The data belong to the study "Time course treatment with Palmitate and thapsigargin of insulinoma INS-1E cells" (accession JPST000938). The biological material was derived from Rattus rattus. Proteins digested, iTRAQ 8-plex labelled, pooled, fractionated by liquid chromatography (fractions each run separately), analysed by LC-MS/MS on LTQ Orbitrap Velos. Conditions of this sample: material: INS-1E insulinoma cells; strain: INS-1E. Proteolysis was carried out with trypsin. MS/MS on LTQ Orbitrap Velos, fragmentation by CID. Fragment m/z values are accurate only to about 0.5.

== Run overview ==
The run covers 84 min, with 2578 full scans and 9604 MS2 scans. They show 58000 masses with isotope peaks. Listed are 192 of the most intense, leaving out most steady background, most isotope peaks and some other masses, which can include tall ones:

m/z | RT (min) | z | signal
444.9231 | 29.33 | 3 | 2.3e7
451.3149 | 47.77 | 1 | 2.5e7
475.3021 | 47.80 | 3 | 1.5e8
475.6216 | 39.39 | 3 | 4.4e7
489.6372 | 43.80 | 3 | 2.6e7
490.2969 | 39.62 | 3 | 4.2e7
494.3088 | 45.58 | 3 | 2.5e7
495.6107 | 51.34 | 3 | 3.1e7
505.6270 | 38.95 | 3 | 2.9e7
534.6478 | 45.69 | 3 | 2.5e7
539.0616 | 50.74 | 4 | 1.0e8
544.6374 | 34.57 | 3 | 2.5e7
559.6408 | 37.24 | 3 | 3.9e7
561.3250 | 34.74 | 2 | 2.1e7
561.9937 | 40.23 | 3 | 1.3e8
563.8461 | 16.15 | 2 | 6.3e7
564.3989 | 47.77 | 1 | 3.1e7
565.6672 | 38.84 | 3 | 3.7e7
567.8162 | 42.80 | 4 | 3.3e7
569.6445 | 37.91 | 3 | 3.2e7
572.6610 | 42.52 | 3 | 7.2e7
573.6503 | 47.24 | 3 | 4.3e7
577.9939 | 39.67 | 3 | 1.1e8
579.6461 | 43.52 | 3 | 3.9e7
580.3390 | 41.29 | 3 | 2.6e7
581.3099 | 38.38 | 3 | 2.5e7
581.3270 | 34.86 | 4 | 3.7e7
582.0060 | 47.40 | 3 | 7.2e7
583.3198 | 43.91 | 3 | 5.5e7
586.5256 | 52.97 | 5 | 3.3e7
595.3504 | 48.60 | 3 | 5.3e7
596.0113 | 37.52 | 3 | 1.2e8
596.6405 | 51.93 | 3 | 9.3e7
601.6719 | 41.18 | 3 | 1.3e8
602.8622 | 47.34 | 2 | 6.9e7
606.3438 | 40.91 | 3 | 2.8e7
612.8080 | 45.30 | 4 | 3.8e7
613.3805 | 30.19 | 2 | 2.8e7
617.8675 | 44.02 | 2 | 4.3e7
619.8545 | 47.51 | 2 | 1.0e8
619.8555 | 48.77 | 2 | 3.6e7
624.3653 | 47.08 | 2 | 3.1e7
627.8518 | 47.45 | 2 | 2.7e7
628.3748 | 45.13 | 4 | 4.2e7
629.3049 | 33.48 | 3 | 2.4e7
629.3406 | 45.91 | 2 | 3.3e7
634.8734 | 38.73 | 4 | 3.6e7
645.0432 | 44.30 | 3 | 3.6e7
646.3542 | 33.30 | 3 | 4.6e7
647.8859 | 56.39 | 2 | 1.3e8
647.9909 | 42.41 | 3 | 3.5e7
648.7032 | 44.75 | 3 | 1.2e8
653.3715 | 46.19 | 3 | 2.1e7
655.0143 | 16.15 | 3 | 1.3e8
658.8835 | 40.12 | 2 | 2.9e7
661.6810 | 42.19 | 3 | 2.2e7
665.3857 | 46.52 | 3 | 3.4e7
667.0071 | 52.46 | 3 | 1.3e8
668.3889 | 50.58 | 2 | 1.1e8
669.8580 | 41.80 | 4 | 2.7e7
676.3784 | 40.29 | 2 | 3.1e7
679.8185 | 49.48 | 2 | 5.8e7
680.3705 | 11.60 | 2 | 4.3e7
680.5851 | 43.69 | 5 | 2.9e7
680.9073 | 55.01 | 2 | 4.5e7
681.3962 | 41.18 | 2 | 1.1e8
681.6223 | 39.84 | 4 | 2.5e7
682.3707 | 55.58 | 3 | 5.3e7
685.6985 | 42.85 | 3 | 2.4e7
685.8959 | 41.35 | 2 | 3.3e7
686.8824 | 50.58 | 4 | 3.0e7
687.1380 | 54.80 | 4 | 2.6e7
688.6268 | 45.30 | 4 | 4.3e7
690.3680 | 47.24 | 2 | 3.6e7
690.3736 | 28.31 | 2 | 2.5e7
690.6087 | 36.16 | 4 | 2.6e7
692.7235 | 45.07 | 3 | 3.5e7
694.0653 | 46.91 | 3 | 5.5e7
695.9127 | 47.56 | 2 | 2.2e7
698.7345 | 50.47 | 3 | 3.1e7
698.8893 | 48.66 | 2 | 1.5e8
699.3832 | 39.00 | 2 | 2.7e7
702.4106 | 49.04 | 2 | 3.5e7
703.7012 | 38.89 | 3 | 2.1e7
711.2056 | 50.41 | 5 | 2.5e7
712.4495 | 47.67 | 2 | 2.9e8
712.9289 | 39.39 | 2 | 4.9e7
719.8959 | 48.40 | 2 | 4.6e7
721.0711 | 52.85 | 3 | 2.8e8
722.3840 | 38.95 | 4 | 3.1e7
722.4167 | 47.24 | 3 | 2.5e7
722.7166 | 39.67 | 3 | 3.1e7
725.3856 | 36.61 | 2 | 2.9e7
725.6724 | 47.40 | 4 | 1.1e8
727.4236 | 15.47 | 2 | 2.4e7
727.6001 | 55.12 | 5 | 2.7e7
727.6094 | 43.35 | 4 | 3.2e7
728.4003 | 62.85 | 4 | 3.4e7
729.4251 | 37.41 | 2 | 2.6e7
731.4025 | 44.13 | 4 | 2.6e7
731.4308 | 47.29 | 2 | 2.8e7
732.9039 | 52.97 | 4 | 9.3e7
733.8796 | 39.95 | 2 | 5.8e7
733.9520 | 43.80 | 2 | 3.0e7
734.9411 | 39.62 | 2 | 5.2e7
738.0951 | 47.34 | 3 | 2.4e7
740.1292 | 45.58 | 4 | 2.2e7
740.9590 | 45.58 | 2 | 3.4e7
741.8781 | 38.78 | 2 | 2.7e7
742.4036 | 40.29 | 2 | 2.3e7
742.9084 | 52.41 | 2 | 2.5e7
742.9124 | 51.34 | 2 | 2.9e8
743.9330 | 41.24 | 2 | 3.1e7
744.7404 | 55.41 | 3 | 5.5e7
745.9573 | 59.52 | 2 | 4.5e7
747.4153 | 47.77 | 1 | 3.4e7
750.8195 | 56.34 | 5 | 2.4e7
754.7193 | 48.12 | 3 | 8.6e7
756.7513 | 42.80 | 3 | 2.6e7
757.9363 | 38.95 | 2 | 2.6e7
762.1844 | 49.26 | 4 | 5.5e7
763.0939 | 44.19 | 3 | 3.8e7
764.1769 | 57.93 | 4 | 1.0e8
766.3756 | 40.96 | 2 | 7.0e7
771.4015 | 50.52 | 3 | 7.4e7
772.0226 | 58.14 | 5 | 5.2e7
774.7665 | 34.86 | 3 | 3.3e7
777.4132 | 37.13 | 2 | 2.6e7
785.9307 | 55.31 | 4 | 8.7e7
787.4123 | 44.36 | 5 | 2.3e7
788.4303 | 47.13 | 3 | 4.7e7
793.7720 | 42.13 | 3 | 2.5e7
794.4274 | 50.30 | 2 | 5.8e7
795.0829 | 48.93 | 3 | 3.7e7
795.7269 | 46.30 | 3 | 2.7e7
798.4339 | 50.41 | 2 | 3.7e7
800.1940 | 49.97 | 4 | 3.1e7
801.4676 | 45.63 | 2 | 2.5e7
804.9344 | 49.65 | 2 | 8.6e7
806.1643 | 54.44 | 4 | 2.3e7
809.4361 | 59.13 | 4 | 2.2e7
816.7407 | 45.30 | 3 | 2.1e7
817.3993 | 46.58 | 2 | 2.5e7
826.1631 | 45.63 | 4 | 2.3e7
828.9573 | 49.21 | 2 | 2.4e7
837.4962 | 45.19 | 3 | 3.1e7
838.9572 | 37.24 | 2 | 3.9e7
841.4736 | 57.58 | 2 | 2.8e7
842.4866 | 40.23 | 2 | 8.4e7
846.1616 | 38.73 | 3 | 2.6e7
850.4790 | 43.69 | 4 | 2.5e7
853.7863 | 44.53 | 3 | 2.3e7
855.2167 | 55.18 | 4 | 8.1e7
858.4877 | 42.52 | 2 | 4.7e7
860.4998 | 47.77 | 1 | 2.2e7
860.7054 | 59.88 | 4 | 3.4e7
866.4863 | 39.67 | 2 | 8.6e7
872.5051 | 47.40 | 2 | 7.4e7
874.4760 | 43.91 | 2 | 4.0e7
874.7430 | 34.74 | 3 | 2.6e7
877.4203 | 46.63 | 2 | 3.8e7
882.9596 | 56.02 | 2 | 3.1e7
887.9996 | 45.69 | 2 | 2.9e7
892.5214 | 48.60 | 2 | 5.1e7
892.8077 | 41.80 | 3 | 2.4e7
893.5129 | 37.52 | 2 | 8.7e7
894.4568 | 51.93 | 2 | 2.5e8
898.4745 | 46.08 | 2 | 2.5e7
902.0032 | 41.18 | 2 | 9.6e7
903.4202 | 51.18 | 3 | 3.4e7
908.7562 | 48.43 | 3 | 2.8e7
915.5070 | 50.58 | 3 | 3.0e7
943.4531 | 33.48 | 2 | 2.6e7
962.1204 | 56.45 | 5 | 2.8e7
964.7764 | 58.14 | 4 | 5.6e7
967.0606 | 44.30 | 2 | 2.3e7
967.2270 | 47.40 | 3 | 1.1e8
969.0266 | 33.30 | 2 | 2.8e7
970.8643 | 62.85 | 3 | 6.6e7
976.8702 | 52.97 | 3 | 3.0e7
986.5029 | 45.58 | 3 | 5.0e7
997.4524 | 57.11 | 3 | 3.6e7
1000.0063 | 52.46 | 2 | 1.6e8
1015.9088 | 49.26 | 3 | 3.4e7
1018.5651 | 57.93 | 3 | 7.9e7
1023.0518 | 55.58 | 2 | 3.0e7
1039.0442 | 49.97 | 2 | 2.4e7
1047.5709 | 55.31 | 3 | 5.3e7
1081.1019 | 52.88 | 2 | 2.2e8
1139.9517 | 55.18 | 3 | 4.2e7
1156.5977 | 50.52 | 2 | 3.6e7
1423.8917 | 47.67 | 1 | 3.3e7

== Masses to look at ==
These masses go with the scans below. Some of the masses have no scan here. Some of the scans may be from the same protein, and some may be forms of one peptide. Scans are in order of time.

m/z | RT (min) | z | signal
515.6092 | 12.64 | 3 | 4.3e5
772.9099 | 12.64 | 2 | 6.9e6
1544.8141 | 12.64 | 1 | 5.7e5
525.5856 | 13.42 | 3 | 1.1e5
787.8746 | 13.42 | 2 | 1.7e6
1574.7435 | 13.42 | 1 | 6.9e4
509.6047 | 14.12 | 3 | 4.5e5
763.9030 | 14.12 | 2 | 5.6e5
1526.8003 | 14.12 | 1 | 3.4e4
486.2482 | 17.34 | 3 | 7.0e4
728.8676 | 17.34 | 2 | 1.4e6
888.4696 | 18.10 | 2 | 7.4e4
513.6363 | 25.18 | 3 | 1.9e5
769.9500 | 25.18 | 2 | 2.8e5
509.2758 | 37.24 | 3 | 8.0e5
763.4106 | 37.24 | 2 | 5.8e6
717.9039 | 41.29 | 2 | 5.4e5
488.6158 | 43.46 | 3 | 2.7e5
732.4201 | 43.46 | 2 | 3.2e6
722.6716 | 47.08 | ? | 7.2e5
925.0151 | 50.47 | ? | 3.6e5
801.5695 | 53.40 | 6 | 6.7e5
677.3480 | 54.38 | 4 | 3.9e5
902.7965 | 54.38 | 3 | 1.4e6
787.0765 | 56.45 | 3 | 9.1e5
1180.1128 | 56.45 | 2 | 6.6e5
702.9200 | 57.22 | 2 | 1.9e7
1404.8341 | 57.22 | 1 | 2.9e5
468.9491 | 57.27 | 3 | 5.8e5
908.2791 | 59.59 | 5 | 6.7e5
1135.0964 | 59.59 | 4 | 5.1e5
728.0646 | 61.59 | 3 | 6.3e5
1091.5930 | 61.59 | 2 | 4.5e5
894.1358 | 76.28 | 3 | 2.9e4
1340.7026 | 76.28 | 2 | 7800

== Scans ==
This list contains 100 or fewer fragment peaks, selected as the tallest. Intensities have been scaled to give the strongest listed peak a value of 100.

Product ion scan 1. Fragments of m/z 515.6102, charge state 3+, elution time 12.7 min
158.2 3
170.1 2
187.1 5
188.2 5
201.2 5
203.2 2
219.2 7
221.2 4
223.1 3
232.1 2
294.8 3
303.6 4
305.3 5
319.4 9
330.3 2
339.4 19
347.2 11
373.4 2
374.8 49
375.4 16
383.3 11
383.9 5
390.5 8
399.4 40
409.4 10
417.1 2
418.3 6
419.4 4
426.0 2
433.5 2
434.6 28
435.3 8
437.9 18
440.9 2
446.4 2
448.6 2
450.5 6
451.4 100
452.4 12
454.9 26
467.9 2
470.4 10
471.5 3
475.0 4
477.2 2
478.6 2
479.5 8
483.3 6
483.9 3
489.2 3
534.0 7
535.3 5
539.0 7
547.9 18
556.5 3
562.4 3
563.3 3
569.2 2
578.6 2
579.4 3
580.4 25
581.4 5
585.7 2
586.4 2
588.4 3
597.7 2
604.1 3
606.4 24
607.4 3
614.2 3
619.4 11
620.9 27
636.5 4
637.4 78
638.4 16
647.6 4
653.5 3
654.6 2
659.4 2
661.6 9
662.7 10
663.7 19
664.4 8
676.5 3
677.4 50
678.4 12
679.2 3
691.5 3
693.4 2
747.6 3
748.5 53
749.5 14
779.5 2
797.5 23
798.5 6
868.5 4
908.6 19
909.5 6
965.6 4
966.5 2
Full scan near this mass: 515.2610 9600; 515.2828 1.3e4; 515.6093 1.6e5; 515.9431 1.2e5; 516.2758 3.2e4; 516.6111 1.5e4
Assignments:
451.4 y1 +K[+304.2054]
580.4 y2 +E
637.4 y3 +G
319.4 y3^2
797.5 y4 +C[+57.0215]
399.4 y4^2
868.5 y5 +A
470.4 y6^2 +A
535.3 b2 +[+304.2054]-ET
606.4 b3 +A
677.4 b4 +A
339.4 b4^2
748.5 b5 +A
374.8 b5^2
908.6 b6 +C[+57.0215]
454.9 b6^2
965.6 b7 +G
562.4 y2-H2O
619.4 y3-H2O
588.4 b3-H2O
452.4 y1 isotope
581.4 y2 isotope
607.4 b3 isotope
638.4 y3 isotope
678.4 b4 isotope
749.5 b5 isotope
798.5 y4 isotope
909.5 b6 isotope
966.5 b7 isotope
Likeliest peptide: [+304.2054]-ETAAAC[+57.0215]GEK[+304.2054], 99%

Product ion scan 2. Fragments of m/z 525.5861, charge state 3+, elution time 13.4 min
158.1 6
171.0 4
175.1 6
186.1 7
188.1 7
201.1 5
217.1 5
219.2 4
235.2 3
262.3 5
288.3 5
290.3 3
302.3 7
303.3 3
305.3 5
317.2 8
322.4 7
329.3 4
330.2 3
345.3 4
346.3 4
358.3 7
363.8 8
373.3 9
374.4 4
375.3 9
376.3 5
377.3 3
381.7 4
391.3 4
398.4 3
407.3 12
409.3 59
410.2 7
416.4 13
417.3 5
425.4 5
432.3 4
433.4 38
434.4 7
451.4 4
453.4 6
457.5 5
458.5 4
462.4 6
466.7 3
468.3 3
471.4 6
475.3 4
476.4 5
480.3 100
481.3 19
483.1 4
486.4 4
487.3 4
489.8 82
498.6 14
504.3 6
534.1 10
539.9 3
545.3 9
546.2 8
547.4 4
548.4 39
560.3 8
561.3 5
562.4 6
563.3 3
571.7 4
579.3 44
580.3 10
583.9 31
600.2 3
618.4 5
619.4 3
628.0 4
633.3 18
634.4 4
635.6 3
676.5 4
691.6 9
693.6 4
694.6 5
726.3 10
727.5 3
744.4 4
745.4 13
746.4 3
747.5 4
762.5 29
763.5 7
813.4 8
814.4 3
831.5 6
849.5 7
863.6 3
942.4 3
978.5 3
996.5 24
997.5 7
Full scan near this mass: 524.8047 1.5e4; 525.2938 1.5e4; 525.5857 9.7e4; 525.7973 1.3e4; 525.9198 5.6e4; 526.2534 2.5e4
Assignments:
175.1 y1 +R
409.3 y3 +SM[+15.9949]
480.3 y4 +A
579.3 y5 +V
726.3 y6 +M[+15.9949]
363.8 y6^2
813.4 y7 +S
407.3 y7^2
942.4 y8 +E
571.7 y10^2 +AE
433.4 b1 +[+304.2054]-Q
504.3 b2 +A
633.3 b3 +E
762.5 b4 +E
849.5 b5 +S
996.5 b6 +M[+15.9949]
548.4 b7^2 +V
583.9 b8^2 +A
486.4 b2-H2O
744.4 b4-H2O
745.4 b4-NH3
416.4 b5-H2O^2
489.8 b6-H2O^2
410.2 y3 isotope
434.4 b1 isotope
481.3 y4 isotope
580.3 y5 isotope
634.4 b3 isotope
727.5 y6 isotope
746.4 b4-NH3 isotope
763.5 b4 isotope
814.4 y7 isotope
997.5 b6 isotope
Likeliest peptide: [+304.2054]-QAEESM[+15.9949]VASM[+15.9949]R, 99%

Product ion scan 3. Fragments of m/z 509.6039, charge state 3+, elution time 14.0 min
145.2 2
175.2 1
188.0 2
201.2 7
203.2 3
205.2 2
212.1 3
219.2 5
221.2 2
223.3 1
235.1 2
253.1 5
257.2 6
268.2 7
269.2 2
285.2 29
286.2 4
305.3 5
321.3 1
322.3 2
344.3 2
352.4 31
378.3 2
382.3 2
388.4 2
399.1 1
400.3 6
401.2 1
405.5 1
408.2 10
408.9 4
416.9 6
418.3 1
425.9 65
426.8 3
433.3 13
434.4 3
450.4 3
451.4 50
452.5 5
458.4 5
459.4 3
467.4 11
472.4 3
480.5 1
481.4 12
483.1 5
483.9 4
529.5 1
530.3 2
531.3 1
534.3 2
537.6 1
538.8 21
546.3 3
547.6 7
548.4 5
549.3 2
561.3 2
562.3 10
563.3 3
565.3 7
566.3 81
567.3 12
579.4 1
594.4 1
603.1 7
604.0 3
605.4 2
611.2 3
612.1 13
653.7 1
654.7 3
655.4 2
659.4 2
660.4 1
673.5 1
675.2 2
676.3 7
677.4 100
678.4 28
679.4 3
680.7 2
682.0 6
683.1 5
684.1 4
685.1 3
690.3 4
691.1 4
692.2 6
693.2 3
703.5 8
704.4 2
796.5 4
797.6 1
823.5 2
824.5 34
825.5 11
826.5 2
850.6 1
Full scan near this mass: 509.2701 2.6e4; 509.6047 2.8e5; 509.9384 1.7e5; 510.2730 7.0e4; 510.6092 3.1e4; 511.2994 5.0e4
Assignments:
451.4 y1 +K[+304.2054]
566.3 y2 +D
703.5 y3 +H
352.4 y3^2
425.9 y4^2 +F
433.3 b1 +[+304.2054]-Q
562.3 b2 +E
677.4 b3 +D
824.5 b4 +F
481.4 b5^2 +H
538.8 b6^2 or y6-H2O^2
452.5 y1 isotope
563.3 b2 isotope
567.3 y2 isotope
678.4 b3 isotope
704.4 y3 isotope
825.5 b4 isotope
Likeliest peptide: [+304.2054]-QEDFHDK[+304.2054], 99%

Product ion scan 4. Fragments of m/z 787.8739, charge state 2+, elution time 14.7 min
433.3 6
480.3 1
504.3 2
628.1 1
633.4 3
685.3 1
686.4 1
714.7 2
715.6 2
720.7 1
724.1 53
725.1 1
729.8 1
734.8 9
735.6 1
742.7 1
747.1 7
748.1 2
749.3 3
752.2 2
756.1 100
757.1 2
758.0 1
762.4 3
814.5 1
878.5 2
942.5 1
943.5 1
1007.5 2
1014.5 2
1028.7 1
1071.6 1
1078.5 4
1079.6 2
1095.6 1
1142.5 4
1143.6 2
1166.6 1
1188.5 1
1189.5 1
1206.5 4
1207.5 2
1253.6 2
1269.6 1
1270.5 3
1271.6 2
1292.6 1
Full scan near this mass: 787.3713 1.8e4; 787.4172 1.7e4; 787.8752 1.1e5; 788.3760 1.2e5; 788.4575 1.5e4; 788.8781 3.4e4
The same neutral mass as scan 2, at another charge. Recurring here: that scan's b1, b2, b3 and b4.
Assignments:
1142.5 y10
433.3 b1 +[+304.2054]-Q
504.3 b2 +A
633.4 b3 +E
762.4 b4 +E
1166.6 b8
1253.6 b9 +S
1078.5 b7-NH3
1079.6 b7-NH3 isotope
1143.6 y10 isotope
Likeliest peptide: [+304.2054]-QAEESM[+15.9949]VASM[+15.9949]R, 90%

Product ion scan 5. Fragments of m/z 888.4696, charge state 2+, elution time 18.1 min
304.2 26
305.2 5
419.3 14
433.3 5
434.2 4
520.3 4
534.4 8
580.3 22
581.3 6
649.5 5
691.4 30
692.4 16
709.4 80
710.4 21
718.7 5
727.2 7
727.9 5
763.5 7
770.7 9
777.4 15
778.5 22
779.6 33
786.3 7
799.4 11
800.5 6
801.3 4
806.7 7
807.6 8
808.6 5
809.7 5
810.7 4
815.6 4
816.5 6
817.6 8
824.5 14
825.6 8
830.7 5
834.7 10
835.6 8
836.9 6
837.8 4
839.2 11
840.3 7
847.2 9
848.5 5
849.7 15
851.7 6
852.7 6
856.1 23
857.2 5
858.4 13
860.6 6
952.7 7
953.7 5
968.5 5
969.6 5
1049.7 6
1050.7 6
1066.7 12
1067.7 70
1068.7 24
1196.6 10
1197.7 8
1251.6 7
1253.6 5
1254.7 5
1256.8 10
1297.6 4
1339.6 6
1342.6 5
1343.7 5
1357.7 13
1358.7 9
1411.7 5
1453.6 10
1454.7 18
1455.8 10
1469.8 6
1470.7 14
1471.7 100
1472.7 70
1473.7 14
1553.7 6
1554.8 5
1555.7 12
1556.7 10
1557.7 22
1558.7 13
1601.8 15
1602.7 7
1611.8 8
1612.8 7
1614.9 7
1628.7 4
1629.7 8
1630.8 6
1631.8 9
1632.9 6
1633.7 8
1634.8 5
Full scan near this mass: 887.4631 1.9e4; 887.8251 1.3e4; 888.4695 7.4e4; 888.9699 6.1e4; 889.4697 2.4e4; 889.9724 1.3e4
Assignments:
304.2 y2 +ER
433.3 y3 +E
580.3 y4 +F
709.4 y5 +E
824.5 y6 +D
1256.8 y7 +K[+304.2054]
1357.7 y8 +T
419.3 b1 +[+304.2054]-N
520.3 b2 +T
952.7 b3 +K[+304.2054]
1067.7 b4 +D
1196.6 b5 +E
1343.7 b6 +F
1601.8 b8 +EE
691.4 y5-H2O
1049.7 b4-H2O
1050.7 b4-NH3
1454.7 b7-H2O
581.3 y4 isotope
692.4 y5-H2O isotope
710.4 y5 isotope
825.6 y6 isotope
953.7 b3 isotope
1068.7 b4 isotope
1197.7 b5 isotope
1358.7 y8 isotope
1602.7 b8 isotope
Likeliest peptide: [+304.2054]-NTK[+304.2054]DEFEER, 99%

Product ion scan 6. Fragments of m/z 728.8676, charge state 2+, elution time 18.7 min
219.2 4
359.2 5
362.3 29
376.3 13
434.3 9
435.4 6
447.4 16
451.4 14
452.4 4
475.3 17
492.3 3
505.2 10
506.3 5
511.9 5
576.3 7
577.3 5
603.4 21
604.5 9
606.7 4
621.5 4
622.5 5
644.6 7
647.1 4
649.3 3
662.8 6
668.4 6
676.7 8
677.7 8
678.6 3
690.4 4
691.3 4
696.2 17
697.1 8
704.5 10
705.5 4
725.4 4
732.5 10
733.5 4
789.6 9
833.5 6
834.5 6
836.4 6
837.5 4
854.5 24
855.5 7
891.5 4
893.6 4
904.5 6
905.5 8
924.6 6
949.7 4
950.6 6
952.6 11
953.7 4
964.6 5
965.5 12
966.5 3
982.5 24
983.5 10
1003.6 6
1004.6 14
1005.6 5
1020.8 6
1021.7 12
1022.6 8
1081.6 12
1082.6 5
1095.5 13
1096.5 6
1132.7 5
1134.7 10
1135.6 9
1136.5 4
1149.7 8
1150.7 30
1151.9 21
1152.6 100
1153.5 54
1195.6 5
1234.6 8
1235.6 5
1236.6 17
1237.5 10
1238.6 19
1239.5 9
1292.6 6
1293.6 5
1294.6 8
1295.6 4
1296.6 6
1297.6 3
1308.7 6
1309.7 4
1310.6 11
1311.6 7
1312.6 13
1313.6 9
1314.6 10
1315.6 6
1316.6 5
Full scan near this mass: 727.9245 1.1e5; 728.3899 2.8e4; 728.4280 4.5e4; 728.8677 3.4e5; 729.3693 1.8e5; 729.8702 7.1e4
Assignments:
376.3 y3 +NSR
505.2 y4 +E
668.4 y5 +Y
725.4 y6 +G
854.5 y7 +E
982.5 y8 +Q
1095.5 y9 +L
362.3 b1 +[+304.2054]-G
475.3 b2 +L
603.4 b3 +Q
732.5 b4 +E
789.6 b5 +G
952.6 b6 +Y
1081.6 b7 +E
1195.6 b8 +N
359.2 y3-NH3
836.4 y7-H2O
965.5 y8-NH3
447.4 a2
704.5 a4
924.6 a6
506.3 y4 isotope
604.5 b3 isotope
733.5 b4 isotope
837.5 y7-H2O isotope
855.5 y7 isotope
953.7 b6 isotope
966.5 y8-NH3 isotope
983.5 y8 isotope
1082.6 b7 isotope
1096.5 y9 isotope
Likeliest peptide: [+304.2054]-GLQEGYENSR, 99%

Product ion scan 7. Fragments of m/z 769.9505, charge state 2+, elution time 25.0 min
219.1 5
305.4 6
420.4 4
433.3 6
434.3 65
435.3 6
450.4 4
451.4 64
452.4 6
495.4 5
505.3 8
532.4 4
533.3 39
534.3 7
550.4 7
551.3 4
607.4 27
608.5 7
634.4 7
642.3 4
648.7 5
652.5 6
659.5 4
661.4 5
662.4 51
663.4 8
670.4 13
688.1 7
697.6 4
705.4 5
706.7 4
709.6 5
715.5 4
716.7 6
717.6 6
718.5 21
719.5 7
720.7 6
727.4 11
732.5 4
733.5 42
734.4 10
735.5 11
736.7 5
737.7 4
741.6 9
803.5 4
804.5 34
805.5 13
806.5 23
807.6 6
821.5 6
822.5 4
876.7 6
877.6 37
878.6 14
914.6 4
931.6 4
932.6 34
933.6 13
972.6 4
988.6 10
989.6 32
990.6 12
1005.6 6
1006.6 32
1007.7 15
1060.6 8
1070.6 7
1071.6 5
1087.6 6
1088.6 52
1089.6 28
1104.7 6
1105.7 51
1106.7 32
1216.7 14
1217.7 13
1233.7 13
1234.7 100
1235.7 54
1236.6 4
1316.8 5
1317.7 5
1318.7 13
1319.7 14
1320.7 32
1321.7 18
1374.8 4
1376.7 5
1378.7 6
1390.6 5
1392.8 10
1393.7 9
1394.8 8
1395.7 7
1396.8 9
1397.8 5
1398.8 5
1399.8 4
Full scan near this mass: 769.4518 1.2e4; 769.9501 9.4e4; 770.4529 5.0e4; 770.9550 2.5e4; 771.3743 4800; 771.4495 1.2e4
Assignments:
451.4 y1 +K[+304.2054]
550.4 y2 +V
607.4 y3 +G
735.5 y4 +Q
806.5 y5 +A
877.6 y6 +A
1006.6 y7 +E
1105.7 y8 +V
434.3 b1 +[+304.2054]-E
533.3 b2 +V
662.4 b3 +E
733.5 b4 +A
804.5 b5 +A
932.6 b6 +Q
989.6 b7 +G
1088.6 b8 +V
433.3 y1-H2O
532.4 y2-H2O
718.5 y4-NH3
988.6 y7-H2O
1087.6 y8-H2O
715.5 b4-H2O
914.6 b6-H2O
1070.6 b8-H2O
505.3 a2
634.4 a3
705.4 a4
1060.6 a8
435.3 b1 isotope
452.4 y1 isotope
534.3 b2 isotope
608.5 y3 isotope
663.4 b3 isotope
719.5 y4-NH3 isotope
734.4 b4 isotope
805.5 b5 isotope
807.6 y5 isotope
878.6 y6 isotope
933.6 b6 isotope
990.6 b7 isotope
1007.7 y7 isotope
1089.6 b8 isotope
1106.7 y8 isotope
Likeliest peptide: [+304.2054]-EVEAAQGVK[+304.2054], 99%

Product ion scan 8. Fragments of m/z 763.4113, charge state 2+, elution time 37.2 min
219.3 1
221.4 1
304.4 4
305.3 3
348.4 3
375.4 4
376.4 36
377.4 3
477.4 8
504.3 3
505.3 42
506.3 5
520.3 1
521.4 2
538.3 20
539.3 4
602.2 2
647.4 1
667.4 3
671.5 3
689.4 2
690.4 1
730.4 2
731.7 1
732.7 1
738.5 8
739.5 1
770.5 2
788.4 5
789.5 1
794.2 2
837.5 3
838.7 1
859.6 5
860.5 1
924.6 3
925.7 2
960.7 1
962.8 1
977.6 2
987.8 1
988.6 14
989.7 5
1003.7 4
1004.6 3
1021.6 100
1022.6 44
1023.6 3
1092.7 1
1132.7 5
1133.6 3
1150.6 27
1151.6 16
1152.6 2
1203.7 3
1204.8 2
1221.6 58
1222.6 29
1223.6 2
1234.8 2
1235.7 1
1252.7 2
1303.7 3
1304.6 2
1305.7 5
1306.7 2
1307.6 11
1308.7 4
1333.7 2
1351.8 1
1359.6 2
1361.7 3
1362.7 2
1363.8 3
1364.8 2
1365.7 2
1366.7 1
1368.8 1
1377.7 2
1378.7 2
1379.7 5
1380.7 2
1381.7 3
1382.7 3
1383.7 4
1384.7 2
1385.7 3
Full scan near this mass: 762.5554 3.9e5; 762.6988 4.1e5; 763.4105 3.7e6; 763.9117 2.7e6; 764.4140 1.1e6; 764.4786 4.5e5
Assignments:
375.4 y3 +TVR
538.3 y4 +Y
667.4 y5 +E
738.5 y6 +A
837.5 y7 +V
924.6 y8 +S
1021.6 y9 +P
1150.6 y10 +E
376.4 b1 +[+304.2054]-A
505.3 b2 +E
788.4 b5 +PSV
859.6 b6 +A
988.6 b7 +E
1252.7 b9 +YT
1351.8 b10 +V
1003.7 y9-H2O
1132.7 y10-H2O
671.5 b4-H2O
1333.7 b10-H2O
348.4 a1
477.4 a2
377.4 b1 isotope
506.3 b2 isotope
539.3 y4 isotope
739.5 y6 isotope
789.5 b5 isotope
838.7 y7 isotope
860.5 b6 isotope
925.7 y8 isotope
989.7 b7 isotope
1022.6 y9 isotope
Likeliest peptide: [+304.2054]-AEPSVAEYTVR, 99%

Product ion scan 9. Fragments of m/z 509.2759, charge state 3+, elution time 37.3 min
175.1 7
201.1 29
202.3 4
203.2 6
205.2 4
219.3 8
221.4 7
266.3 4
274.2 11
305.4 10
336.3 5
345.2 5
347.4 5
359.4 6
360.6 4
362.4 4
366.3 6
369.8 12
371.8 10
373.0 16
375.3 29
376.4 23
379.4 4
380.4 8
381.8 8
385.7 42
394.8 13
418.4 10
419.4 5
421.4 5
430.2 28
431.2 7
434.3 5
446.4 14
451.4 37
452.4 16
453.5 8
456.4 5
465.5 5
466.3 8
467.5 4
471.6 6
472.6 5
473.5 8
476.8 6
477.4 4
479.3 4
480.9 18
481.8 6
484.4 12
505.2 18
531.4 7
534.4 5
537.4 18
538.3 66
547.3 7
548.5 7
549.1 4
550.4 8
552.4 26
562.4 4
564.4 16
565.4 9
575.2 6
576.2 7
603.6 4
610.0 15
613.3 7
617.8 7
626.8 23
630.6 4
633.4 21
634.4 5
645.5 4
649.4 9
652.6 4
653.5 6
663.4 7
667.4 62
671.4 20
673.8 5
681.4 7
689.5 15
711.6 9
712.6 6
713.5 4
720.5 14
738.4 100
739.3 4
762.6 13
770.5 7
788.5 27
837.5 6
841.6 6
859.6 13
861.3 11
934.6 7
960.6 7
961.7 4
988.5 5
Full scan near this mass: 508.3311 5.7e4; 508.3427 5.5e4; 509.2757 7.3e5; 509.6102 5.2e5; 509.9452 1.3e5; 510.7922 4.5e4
The same neutral mass as scan 8, in a different charge state and at about the same time. Recurring here: scan 8's b5, b6, b7, y3, y4, y5, y6 and y7.
Assignments:
175.1 y1 +R
274.2 y2 +V
375.3 y3 +T
538.3 y4 +Y
667.4 y5 +E
738.4 y6 +A
369.8 y6^2
837.5 y7 +V
505.2 b2 +[+304.2054]-AE
689.5 b4 +PS
788.5 b5 +V
394.8 b5^2
859.6 b6 +A
430.2 b6^2
988.5 b7 +E
626.8 b9^2 +YT
671.4 b4-H2O
385.7 b5-H2O^2
739.3 y6 isotope
Likeliest peptide: [+304.2054]-AEPSVAEYTVR, 99%

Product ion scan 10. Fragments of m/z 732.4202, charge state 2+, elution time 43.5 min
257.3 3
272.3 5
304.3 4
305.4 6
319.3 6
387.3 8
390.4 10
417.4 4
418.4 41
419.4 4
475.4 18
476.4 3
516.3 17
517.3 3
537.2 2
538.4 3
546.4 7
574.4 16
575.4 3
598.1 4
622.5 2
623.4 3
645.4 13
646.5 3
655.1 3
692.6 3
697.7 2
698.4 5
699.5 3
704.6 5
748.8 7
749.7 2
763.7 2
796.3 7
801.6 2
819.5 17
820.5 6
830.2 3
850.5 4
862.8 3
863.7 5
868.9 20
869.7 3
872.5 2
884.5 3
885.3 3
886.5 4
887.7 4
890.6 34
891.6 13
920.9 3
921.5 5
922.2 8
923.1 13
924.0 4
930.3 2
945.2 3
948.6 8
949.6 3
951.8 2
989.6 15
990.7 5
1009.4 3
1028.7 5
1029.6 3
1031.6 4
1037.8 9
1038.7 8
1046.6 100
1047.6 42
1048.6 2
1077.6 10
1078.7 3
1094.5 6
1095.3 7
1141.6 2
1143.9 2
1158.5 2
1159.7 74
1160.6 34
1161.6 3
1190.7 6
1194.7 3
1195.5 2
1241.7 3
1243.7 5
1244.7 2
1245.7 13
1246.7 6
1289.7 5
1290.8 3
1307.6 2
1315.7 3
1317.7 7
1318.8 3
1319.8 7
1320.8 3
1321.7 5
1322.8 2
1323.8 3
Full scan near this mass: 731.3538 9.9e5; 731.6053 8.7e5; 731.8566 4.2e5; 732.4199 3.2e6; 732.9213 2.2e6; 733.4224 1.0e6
Assignments:
387.3 y3 +LVR
516.3 y4 +E
890.6 y8
989.6 y9 +V
1046.6 y10 +G
418.4 b1 +[+304.2054]-I
475.4 b2 +G
574.4 b3 +V
948.6 b7
1077.6 b8 +E
1190.7 b9 +L
1289.7 b10 +V
257.3 y2-NH3
872.5 y8-H2O
390.4 a1
546.4 a3
645.4 y5 or b4
819.5 y7 or b6
419.4 b1 isotope
476.4 b2 isotope
517.3 y4 isotope
575.4 b3 isotope
891.6 y8 isotope
949.6 b7 isotope
990.7 y9 isotope
1047.6 y10 isotope
1078.7 b8 isotope
1290.8 b10 isotope
Likeliest peptide: [+304.2054]-IGVASSEELVR, 99%

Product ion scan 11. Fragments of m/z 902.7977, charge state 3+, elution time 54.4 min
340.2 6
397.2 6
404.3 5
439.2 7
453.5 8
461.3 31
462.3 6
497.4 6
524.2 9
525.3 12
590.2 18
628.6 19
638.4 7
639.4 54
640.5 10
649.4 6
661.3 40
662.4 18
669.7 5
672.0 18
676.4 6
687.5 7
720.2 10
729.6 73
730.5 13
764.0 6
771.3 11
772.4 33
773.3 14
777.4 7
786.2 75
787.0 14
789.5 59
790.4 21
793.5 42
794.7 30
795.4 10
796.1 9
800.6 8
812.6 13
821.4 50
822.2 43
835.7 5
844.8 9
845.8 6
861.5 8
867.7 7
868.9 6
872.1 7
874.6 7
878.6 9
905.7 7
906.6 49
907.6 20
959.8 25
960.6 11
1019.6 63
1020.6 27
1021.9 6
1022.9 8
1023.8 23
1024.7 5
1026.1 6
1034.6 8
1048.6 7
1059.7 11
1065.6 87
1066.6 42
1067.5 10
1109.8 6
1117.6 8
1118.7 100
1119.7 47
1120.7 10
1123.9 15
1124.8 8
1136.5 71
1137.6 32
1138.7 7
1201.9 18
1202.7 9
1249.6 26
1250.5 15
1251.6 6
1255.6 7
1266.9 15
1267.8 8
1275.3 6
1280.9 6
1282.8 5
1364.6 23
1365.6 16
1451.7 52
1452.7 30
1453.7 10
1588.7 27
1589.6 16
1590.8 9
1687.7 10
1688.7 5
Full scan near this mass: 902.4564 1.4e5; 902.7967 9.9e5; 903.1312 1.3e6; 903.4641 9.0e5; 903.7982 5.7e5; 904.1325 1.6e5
Assignments:
404.3 y4
461.3 y5 +G
590.2 y6 +E
661.3 y7 +A
789.5 y8 +Q
1065.6 y10 +YL
1136.5 y11 +A
1249.6 y12 +L
1364.6 y13 +D
1451.7 y14 +S
1588.7 y15 +H
1687.7 y16 +V
844.8 y16^2
1034.6 y20^2
525.3 b2 +[+304.2054]-GY
639.4 b3 +N
793.5 b5 +PG
906.6 b6 +L
1019.6 b7 +L
1118.7 b8 +V
628.6 b9^2 +H
672.0 b10^2 +S
729.6 b11^2 +D
786.2 b12^2 +L
821.4 b13^2 +A
959.8 b15^2 +YL
1023.8 b16^2 +Q
1123.9 b18^2 +AE
1266.9 b22^2
771.3 y8-H2O
772.4 y8-NH3
812.6 b13-H2O^2
497.4 a2
878.6 a6
462.3 y5 isotope
640.5 b3 isotope
662.4 y7 isotope
773.3 y8-NH3 isotope
790.4 y8 isotope
907.6 b6 isotope
1020.6 b7 isotope
1066.6 y10 isotope
1119.7 b8 isotope
1137.6 y11 isotope
1250.5 y12 isotope
1365.6 y13 isotope
1452.7 y14 isotope
1589.6 y15 isotope
1688.7 y16 isotope
Likeliest peptide: [+304.2054]-GYNPGLLVHSDLAYLQAEGGGDR, 99%

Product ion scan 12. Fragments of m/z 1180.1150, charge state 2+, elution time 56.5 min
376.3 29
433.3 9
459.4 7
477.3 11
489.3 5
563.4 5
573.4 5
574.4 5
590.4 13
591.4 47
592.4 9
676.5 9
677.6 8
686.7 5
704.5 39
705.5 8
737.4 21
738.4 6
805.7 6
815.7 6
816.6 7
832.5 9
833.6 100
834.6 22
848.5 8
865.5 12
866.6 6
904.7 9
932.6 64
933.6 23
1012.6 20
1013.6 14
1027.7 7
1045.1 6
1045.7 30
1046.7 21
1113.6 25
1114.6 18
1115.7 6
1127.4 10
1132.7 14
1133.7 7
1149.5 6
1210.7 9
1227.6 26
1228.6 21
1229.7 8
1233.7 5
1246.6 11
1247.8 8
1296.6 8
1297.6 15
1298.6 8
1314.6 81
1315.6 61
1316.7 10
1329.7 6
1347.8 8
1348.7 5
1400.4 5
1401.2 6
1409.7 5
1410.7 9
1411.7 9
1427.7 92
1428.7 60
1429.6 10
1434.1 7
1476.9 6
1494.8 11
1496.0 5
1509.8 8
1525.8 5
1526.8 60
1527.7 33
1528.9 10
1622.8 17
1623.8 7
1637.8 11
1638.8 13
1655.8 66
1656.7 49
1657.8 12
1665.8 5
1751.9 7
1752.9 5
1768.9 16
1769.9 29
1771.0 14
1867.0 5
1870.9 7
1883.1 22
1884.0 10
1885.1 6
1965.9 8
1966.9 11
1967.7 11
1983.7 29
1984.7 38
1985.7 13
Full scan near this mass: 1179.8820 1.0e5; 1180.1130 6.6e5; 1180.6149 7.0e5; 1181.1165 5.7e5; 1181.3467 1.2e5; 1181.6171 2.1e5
Assignments:
489.3 y4
590.4 y5 +T
737.4 y6 +F
865.5 y7 +Q
1012.6 y8 +F
1113.6 y9 +T
1227.6 y10 +N
1314.6 y11 +S
1427.7 y12 +L
1526.8 y13 +V
1655.8 y14 +E
1768.9 y15 +I
1883.1 y16 +N
376.3 b1 +[+304.2054]-A
477.3 b2 +T
591.4 b3 +N
704.5 b4 +I
833.6 b5 +E
932.6 b6 +V
1045.7 b7 +L
1132.7 b8 +S
1246.6 b9 +N
1347.8 b10 +T
1494.8 b11 +F
1622.8 b12 +Q
1769.9 b13 +F
848.5 y7-NH3
1296.6 y11-H2O
1297.6 y11-NH3
1409.7 y12-H2O
1410.7 y12-NH3
1509.8 y13-NH3
1637.8 y14-H2O
1638.8 y14-NH3
459.4 b2-H2O
574.4 b3-NH3
1027.7 b7-H2O
1329.7 b10-H2O
1476.9 b11-H2O
563.4 a3
676.5 a4
805.7 a5
904.7 a6
592.4 b3 isotope
705.5 b4 isotope
738.4 y6 isotope
834.6 b5 isotope
866.6 y7 isotope
933.6 b6 isotope
1013.6 y8 isotope
1046.7 b7 isotope
1133.7 b8 isotope
1228.6 y10 isotope
1247.8 b9 isotope
1298.6 y11-NH3 isotope
1315.6 y11 isotope
1348.7 b10 isotope
1411.7 y12-NH3 isotope
1428.7 y12 isotope
1527.7 y13 isotope
1623.8 b12 isotope
1656.7 y14 isotope
1771.0 b13 isotope
1884.0 y16 isotope
Likeliest peptide: [+304.2054]-ATNIEVLSNTFQFTNEAR, 99%

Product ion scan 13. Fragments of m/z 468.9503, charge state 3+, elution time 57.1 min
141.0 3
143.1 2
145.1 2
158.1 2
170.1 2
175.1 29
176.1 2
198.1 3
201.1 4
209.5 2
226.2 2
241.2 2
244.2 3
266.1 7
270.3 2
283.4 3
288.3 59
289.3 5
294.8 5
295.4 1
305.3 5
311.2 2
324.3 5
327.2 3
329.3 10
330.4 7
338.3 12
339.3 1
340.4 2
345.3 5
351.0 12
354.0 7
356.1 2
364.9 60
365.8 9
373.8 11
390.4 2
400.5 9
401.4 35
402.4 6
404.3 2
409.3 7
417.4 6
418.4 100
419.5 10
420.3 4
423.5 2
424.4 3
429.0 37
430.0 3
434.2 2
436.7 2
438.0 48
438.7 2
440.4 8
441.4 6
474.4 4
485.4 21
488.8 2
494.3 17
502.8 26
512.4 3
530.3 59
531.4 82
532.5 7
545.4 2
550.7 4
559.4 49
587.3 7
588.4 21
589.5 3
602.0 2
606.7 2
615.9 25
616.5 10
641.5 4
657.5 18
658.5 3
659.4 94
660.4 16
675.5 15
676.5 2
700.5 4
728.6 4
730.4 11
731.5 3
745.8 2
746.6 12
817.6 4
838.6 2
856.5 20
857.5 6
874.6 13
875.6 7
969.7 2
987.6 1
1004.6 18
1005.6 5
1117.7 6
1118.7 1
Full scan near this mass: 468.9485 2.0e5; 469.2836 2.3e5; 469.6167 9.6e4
Assignments:
175.1 y1 +R
288.3 y2 +I
401.4 y3 +L
530.3 y4 +E
659.4 y5 +E
730.4 y6 +A
817.6 y7 +S
409.3 y7^2
874.6 y8 +G
438.0 y8^2
987.6 y9 +I
494.3 y9^2
418.4 b1 +[+304.2054]-L
531.4 b2 +I
588.4 b3 +G
675.5 b4 +S
338.3 b4^2
746.6 b5 +A
373.8 b5^2
1004.6 b7 +EE
502.8 b7^2
1117.7 b8 +L
559.4 b8^2
615.9 b9^2 +I
512.4 y4-H2O
400.5 y7-H2O^2
856.5 y8-H2O
429.0 y8-H2O^2
485.4 y9-H2O^2
657.5 b4-H2O
364.9 b5-H2O^2
402.4 y3 isotope
419.5 b1 isotope
532.5 b2 isotope
589.5 b3 isotope
658.5 b4-H2O isotope
660.4 y5 isotope
676.5 b4 isotope
731.5 y6 isotope
1005.6 b7 isotope
1118.7 b8 isotope
Likeliest peptide: [+304.2054]-LIGSAEELIR, 99%

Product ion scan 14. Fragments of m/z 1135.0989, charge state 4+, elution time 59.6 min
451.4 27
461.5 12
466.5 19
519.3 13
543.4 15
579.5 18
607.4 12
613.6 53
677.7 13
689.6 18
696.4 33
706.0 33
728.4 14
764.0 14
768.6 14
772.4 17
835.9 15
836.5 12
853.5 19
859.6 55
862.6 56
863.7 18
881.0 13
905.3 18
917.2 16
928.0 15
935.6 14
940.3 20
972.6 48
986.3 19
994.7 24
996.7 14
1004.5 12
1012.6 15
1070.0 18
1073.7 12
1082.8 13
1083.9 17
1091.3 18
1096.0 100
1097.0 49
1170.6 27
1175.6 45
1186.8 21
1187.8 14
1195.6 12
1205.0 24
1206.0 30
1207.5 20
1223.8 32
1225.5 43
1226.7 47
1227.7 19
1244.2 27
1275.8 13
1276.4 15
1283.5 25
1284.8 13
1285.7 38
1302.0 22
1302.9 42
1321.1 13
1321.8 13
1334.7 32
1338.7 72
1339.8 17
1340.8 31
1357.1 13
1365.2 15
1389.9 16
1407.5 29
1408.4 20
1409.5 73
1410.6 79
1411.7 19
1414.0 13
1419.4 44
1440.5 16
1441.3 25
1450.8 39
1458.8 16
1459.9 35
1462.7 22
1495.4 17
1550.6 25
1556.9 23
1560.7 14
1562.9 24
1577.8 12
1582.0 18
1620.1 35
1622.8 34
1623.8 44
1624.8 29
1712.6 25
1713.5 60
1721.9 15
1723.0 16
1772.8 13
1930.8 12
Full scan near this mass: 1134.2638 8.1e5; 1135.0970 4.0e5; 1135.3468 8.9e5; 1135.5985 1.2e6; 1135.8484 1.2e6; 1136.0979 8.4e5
Assignments:
451.4 y1 +K[+304.2054]
579.5 y2 +Q
1186.8 y9
1721.9 y14
1205.0 y20^2
1334.7 y22^2 +VC[+57.0215]
1458.8 y24^2 +TM[+15.9949]
972.6 y24^3
696.4 b3 +[+304.2054]-EDF
1012.6 b7
1225.5 b10 +AAA
1338.7 b11 +L
1409.5 b12 +A
1622.8 b15 +GGV
862.6 b16^2 +T
1207.5 b10-H2O
1284.8 y21^2 or y10-NH3
1187.8 y9 isotope
1339.8 b11 isotope
1410.6 b12 isotope
1723.0 y14 isotope
Likeliest peptide: [+304.2054]-EDFASGTAAALAGGVTM[+15.9949]VC[+57.0215]AM[+15.9949]PNTRPPIIDAPALALAQK[+304.2054], 99%

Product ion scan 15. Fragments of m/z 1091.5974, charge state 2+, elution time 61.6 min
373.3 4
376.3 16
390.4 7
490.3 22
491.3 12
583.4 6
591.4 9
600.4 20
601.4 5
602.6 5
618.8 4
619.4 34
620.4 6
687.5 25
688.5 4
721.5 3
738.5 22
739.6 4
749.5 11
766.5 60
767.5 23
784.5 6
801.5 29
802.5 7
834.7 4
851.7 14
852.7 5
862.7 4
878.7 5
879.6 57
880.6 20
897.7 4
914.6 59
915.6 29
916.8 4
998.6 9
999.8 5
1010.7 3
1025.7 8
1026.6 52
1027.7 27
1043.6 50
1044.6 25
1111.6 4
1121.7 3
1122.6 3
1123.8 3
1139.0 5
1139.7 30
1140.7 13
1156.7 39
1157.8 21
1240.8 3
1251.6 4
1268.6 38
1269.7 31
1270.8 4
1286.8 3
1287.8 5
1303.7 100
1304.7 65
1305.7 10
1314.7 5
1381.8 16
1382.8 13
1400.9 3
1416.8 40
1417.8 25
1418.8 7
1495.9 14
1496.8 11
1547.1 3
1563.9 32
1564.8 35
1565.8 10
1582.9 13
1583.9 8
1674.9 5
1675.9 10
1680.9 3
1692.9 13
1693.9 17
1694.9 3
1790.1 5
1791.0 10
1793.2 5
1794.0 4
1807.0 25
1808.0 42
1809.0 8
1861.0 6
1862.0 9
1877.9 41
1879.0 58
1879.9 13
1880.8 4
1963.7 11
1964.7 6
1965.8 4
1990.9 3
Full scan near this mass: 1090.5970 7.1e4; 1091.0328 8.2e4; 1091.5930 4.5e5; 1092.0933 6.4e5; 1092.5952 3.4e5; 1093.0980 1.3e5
Assignments:
390.4 y3 +SQR
600.4 y5 +PI
687.5 y6 +S
801.5 y7 +N
914.6 y8 +L
1043.6 y9 +E
1156.7 y10 +L
1303.7 y11 +F
1416.8 y12 +I
1563.9 y13 +F
1692.9 y14 +E
1807.0 y15 +N
376.3 b1 +[+304.2054]-A
490.3 b2 +N
619.4 b3 +E
766.5 b4 +F
879.6 b5 +I
1026.6 b6 +F
1268.6 b8 +LE
1381.8 b9 +L
1495.9 b10 +N
1582.9 b11 +S
1793.2 b13 +PI
373.3 y3-NH3
583.4 y5-NH3
784.5 y7-NH3
1025.7 y9-H2O
1286.8 y11-NH3
1674.9 y14-H2O
1675.9 y14-NH3
1790.1 y15-NH3
749.5 b4-NH3
862.7 b5-NH3
1121.7 b7-H2O
1564.8 b11-H2O
1862.0 b14-H2O
591.4 a3
738.5 a4
851.7 a5
998.6 a6
1240.8 a8
1139.7 b7 or y10-NH3
620.4 b3 isotope
688.5 y6 isotope
767.5 b4 isotope
802.5 y7 isotope
880.6 b5 isotope
915.6 y8 isotope
1027.7 b6 isotope
1044.6 y9 isotope
1157.8 y10 isotope
1269.7 b8 isotope
1304.7 y11 isotope
1382.8 b9 isotope
1417.8 y12 isotope
1496.8 b10 isotope
1565.8 b11-H2O isotope
1583.9 b11 isotope
1693.9 y14 isotope
1794.0 b13 isotope
Likeliest peptide: [+304.2054]-ANEFIFLELNSPISQR, 99%

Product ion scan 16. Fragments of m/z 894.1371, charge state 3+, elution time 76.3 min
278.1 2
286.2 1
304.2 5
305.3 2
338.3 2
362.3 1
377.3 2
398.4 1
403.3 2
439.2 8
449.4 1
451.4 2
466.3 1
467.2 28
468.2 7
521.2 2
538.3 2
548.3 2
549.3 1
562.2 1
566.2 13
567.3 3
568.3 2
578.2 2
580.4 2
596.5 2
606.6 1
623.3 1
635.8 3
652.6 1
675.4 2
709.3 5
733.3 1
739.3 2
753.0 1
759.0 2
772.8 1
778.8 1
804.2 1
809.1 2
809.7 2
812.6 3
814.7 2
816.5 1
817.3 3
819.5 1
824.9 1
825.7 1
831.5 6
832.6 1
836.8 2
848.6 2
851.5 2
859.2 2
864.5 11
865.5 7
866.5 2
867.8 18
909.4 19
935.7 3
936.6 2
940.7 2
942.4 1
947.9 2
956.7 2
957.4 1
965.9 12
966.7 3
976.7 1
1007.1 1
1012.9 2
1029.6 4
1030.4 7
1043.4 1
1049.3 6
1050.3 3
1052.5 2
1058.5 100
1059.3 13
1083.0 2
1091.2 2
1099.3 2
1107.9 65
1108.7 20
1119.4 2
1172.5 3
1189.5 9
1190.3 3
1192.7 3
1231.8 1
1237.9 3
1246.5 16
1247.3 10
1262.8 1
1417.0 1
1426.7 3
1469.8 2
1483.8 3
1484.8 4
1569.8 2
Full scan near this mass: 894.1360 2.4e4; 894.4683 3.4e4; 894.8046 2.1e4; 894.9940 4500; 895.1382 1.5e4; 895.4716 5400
Assignments:
338.3 y2 +YR
451.4 y3 +L
809.1 y11^2
909.4 y13^2 +AE
965.9 y14^2 +L
1029.6 y15^2 +Q
1058.5 y16^2 +G
1107.9 y17^2 +V
1189.5 y18^2 +Y
1246.5 y19^2 +N
304.2 b2 +[+42.0106]-M[+15.9949]N
467.2 b3 +Y
566.2 b4 +V
864.5 b7 +GQL
1569.8 b14
956.7 y14-H2O^2
1049.3 y16-H2O^2
439.2 a3
538.3 a4
468.2 b3 isotope
567.3 b4 isotope
865.5 b7 isotope
Likeliest peptide: [+42.0106]-M[+15.9949]NYVGQLAETVFGTVK[+304.2054]ELYR, 99%

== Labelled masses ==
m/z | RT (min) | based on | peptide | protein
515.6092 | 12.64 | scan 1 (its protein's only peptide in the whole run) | [+304.2054]-ETAAAC[+57.0215]GEK[+304.2054] | Tsn (rests on one peptide)
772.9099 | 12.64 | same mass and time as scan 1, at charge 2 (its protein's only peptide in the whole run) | [+304.2054]-ETAAAC[+57.0215]GEK[+304.2054] | Tsn (rests on one peptide)
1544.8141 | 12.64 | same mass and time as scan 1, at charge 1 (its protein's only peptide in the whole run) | [+304.2054]-ETAAAC[+57.0215]GEK[+304.2054] | Tsn (rests on one peptide)
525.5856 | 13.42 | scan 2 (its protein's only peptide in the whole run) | [+304.2054]-QAEESM[+15.9949]VASM[+15.9949]R | Arfgap2 (rests on one peptide)
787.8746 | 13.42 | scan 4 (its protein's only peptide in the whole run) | [+304.2054]-QAEESM[+15.9949]VASM[+15.9949]R | Arfgap2 (rests on one peptide)
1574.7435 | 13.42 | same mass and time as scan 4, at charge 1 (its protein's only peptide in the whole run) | [+304.2054]-QAEESM[+15.9949]VASM[+15.9949]R | Arfgap2 (rests on one peptide)
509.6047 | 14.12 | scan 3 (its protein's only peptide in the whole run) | [+304.2054]-QEDFHDK[+304.2054] | Ylpm1 (rests on one peptide)
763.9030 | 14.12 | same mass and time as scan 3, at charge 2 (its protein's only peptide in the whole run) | [+304.2054]-QEDFHDK[+304.2054] | Ylpm1 (rests on one peptide)
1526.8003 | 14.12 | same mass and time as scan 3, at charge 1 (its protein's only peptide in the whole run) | [+304.2054]-QEDFHDK[+304.2054] | Ylpm1 (rests on one peptide)
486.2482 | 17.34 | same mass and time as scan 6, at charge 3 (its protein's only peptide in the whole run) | [+304.2054]-GLQEGYENSR | Ube2o (rests on one peptide)
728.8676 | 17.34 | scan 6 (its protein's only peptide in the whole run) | [+304.2054]-GLQEGYENSR | Ube2o (rests on one peptide)
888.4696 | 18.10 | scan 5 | [+304.2054]-NTK[+304.2054]DEFEER | Eif5b
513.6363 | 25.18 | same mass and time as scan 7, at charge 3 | [+304.2054]-EVEAAQGVK[+304.2054] | Eif5b
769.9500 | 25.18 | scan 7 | [+304.2054]-EVEAAQGVK[+304.2054] | Eif5b
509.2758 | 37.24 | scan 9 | [+304.2054]-AEPSVAEYTVR | Dnajc3
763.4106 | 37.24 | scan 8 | [+304.2054]-AEPSVAEYTVR | Dnajc3
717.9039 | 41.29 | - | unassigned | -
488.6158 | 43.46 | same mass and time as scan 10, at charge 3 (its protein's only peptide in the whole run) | [+304.2054]-IGVASSEELVR | Snap29 (rests on one peptide)
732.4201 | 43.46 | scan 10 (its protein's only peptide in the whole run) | [+304.2054]-IGVASSEELVR | Snap29 (rests on one peptide)
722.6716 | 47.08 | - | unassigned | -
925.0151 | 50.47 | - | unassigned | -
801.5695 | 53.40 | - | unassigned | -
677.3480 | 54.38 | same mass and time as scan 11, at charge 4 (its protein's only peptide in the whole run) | [+304.2054]-GYNPGLLVHSDLAYLQAEGGGDR | Nfkb1 (rests on one peptide)
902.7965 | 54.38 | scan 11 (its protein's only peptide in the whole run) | [+304.2054]-GYNPGLLVHSDLAYLQAEGGGDR | Nfkb1 (rests on one peptide)
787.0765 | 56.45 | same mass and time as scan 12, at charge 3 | [+304.2054]-ATNIEVLSNTFQFTNEAR | Csde1
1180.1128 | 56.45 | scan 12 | [+304.2054]-ATNIEVLSNTFQFTNEAR | Csde1
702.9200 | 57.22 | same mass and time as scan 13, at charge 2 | [+304.2054]-LIGSAEELIR | Dnajc3
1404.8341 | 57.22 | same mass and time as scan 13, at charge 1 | [+304.2054]-LIGSAEELIR | Dnajc3
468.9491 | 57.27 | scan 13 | [+304.2054]-LIGSAEELIR | Dnajc3
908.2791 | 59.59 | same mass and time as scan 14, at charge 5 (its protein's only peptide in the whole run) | [+304.2054]-EDFASGTAAALAGGVTM[+15.9949]VC[+57.0215]AM[+15.9949]PNTRPPIIDAPALALAQK[+304.2054] | Cad (rests on one peptide)
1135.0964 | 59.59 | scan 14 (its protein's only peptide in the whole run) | [+304.2054]-EDFASGTAAALAGGVTM[+15.9949]VC[+57.0215]AM[+15.9949]PNTRPPIIDAPALALAQK[+304.2054] | Cad (rests on one peptide)
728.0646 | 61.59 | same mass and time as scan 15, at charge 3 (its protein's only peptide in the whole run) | [+304.2054]-ANEFIFLELNSPISQR | Senp7 (rests on one peptide)
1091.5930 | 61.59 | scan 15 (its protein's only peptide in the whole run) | [+304.2054]-ANEFIFLELNSPISQR | Senp7 (rests on one peptide)
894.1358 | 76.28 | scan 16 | [+42.0106]-M[+15.9949]NYVGQLAETVFGTVK[+304.2054]ELYR | Lpin3
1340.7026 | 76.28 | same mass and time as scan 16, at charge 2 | [+42.0106]-M[+15.9949]NYVGQLAETVFGTVK[+304.2054]ELYR | Lpin3

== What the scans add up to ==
- Scans 5 and 7: 2 peptides of Eukaryotic translation initiation factor 5B (Eif5b, B2GUV7, Rattus norvegicus). These scans cover residues 778-786 and 920-928 of its 1216 residues.
- Scans 8, 9 and 13: 2 peptides of DnaJ homolog subfamily C member 3 (Dnajc3, Q9R0T3, Rattus norvegicus). These scans cover residues 271-280 and 297-307 of its 504 residues.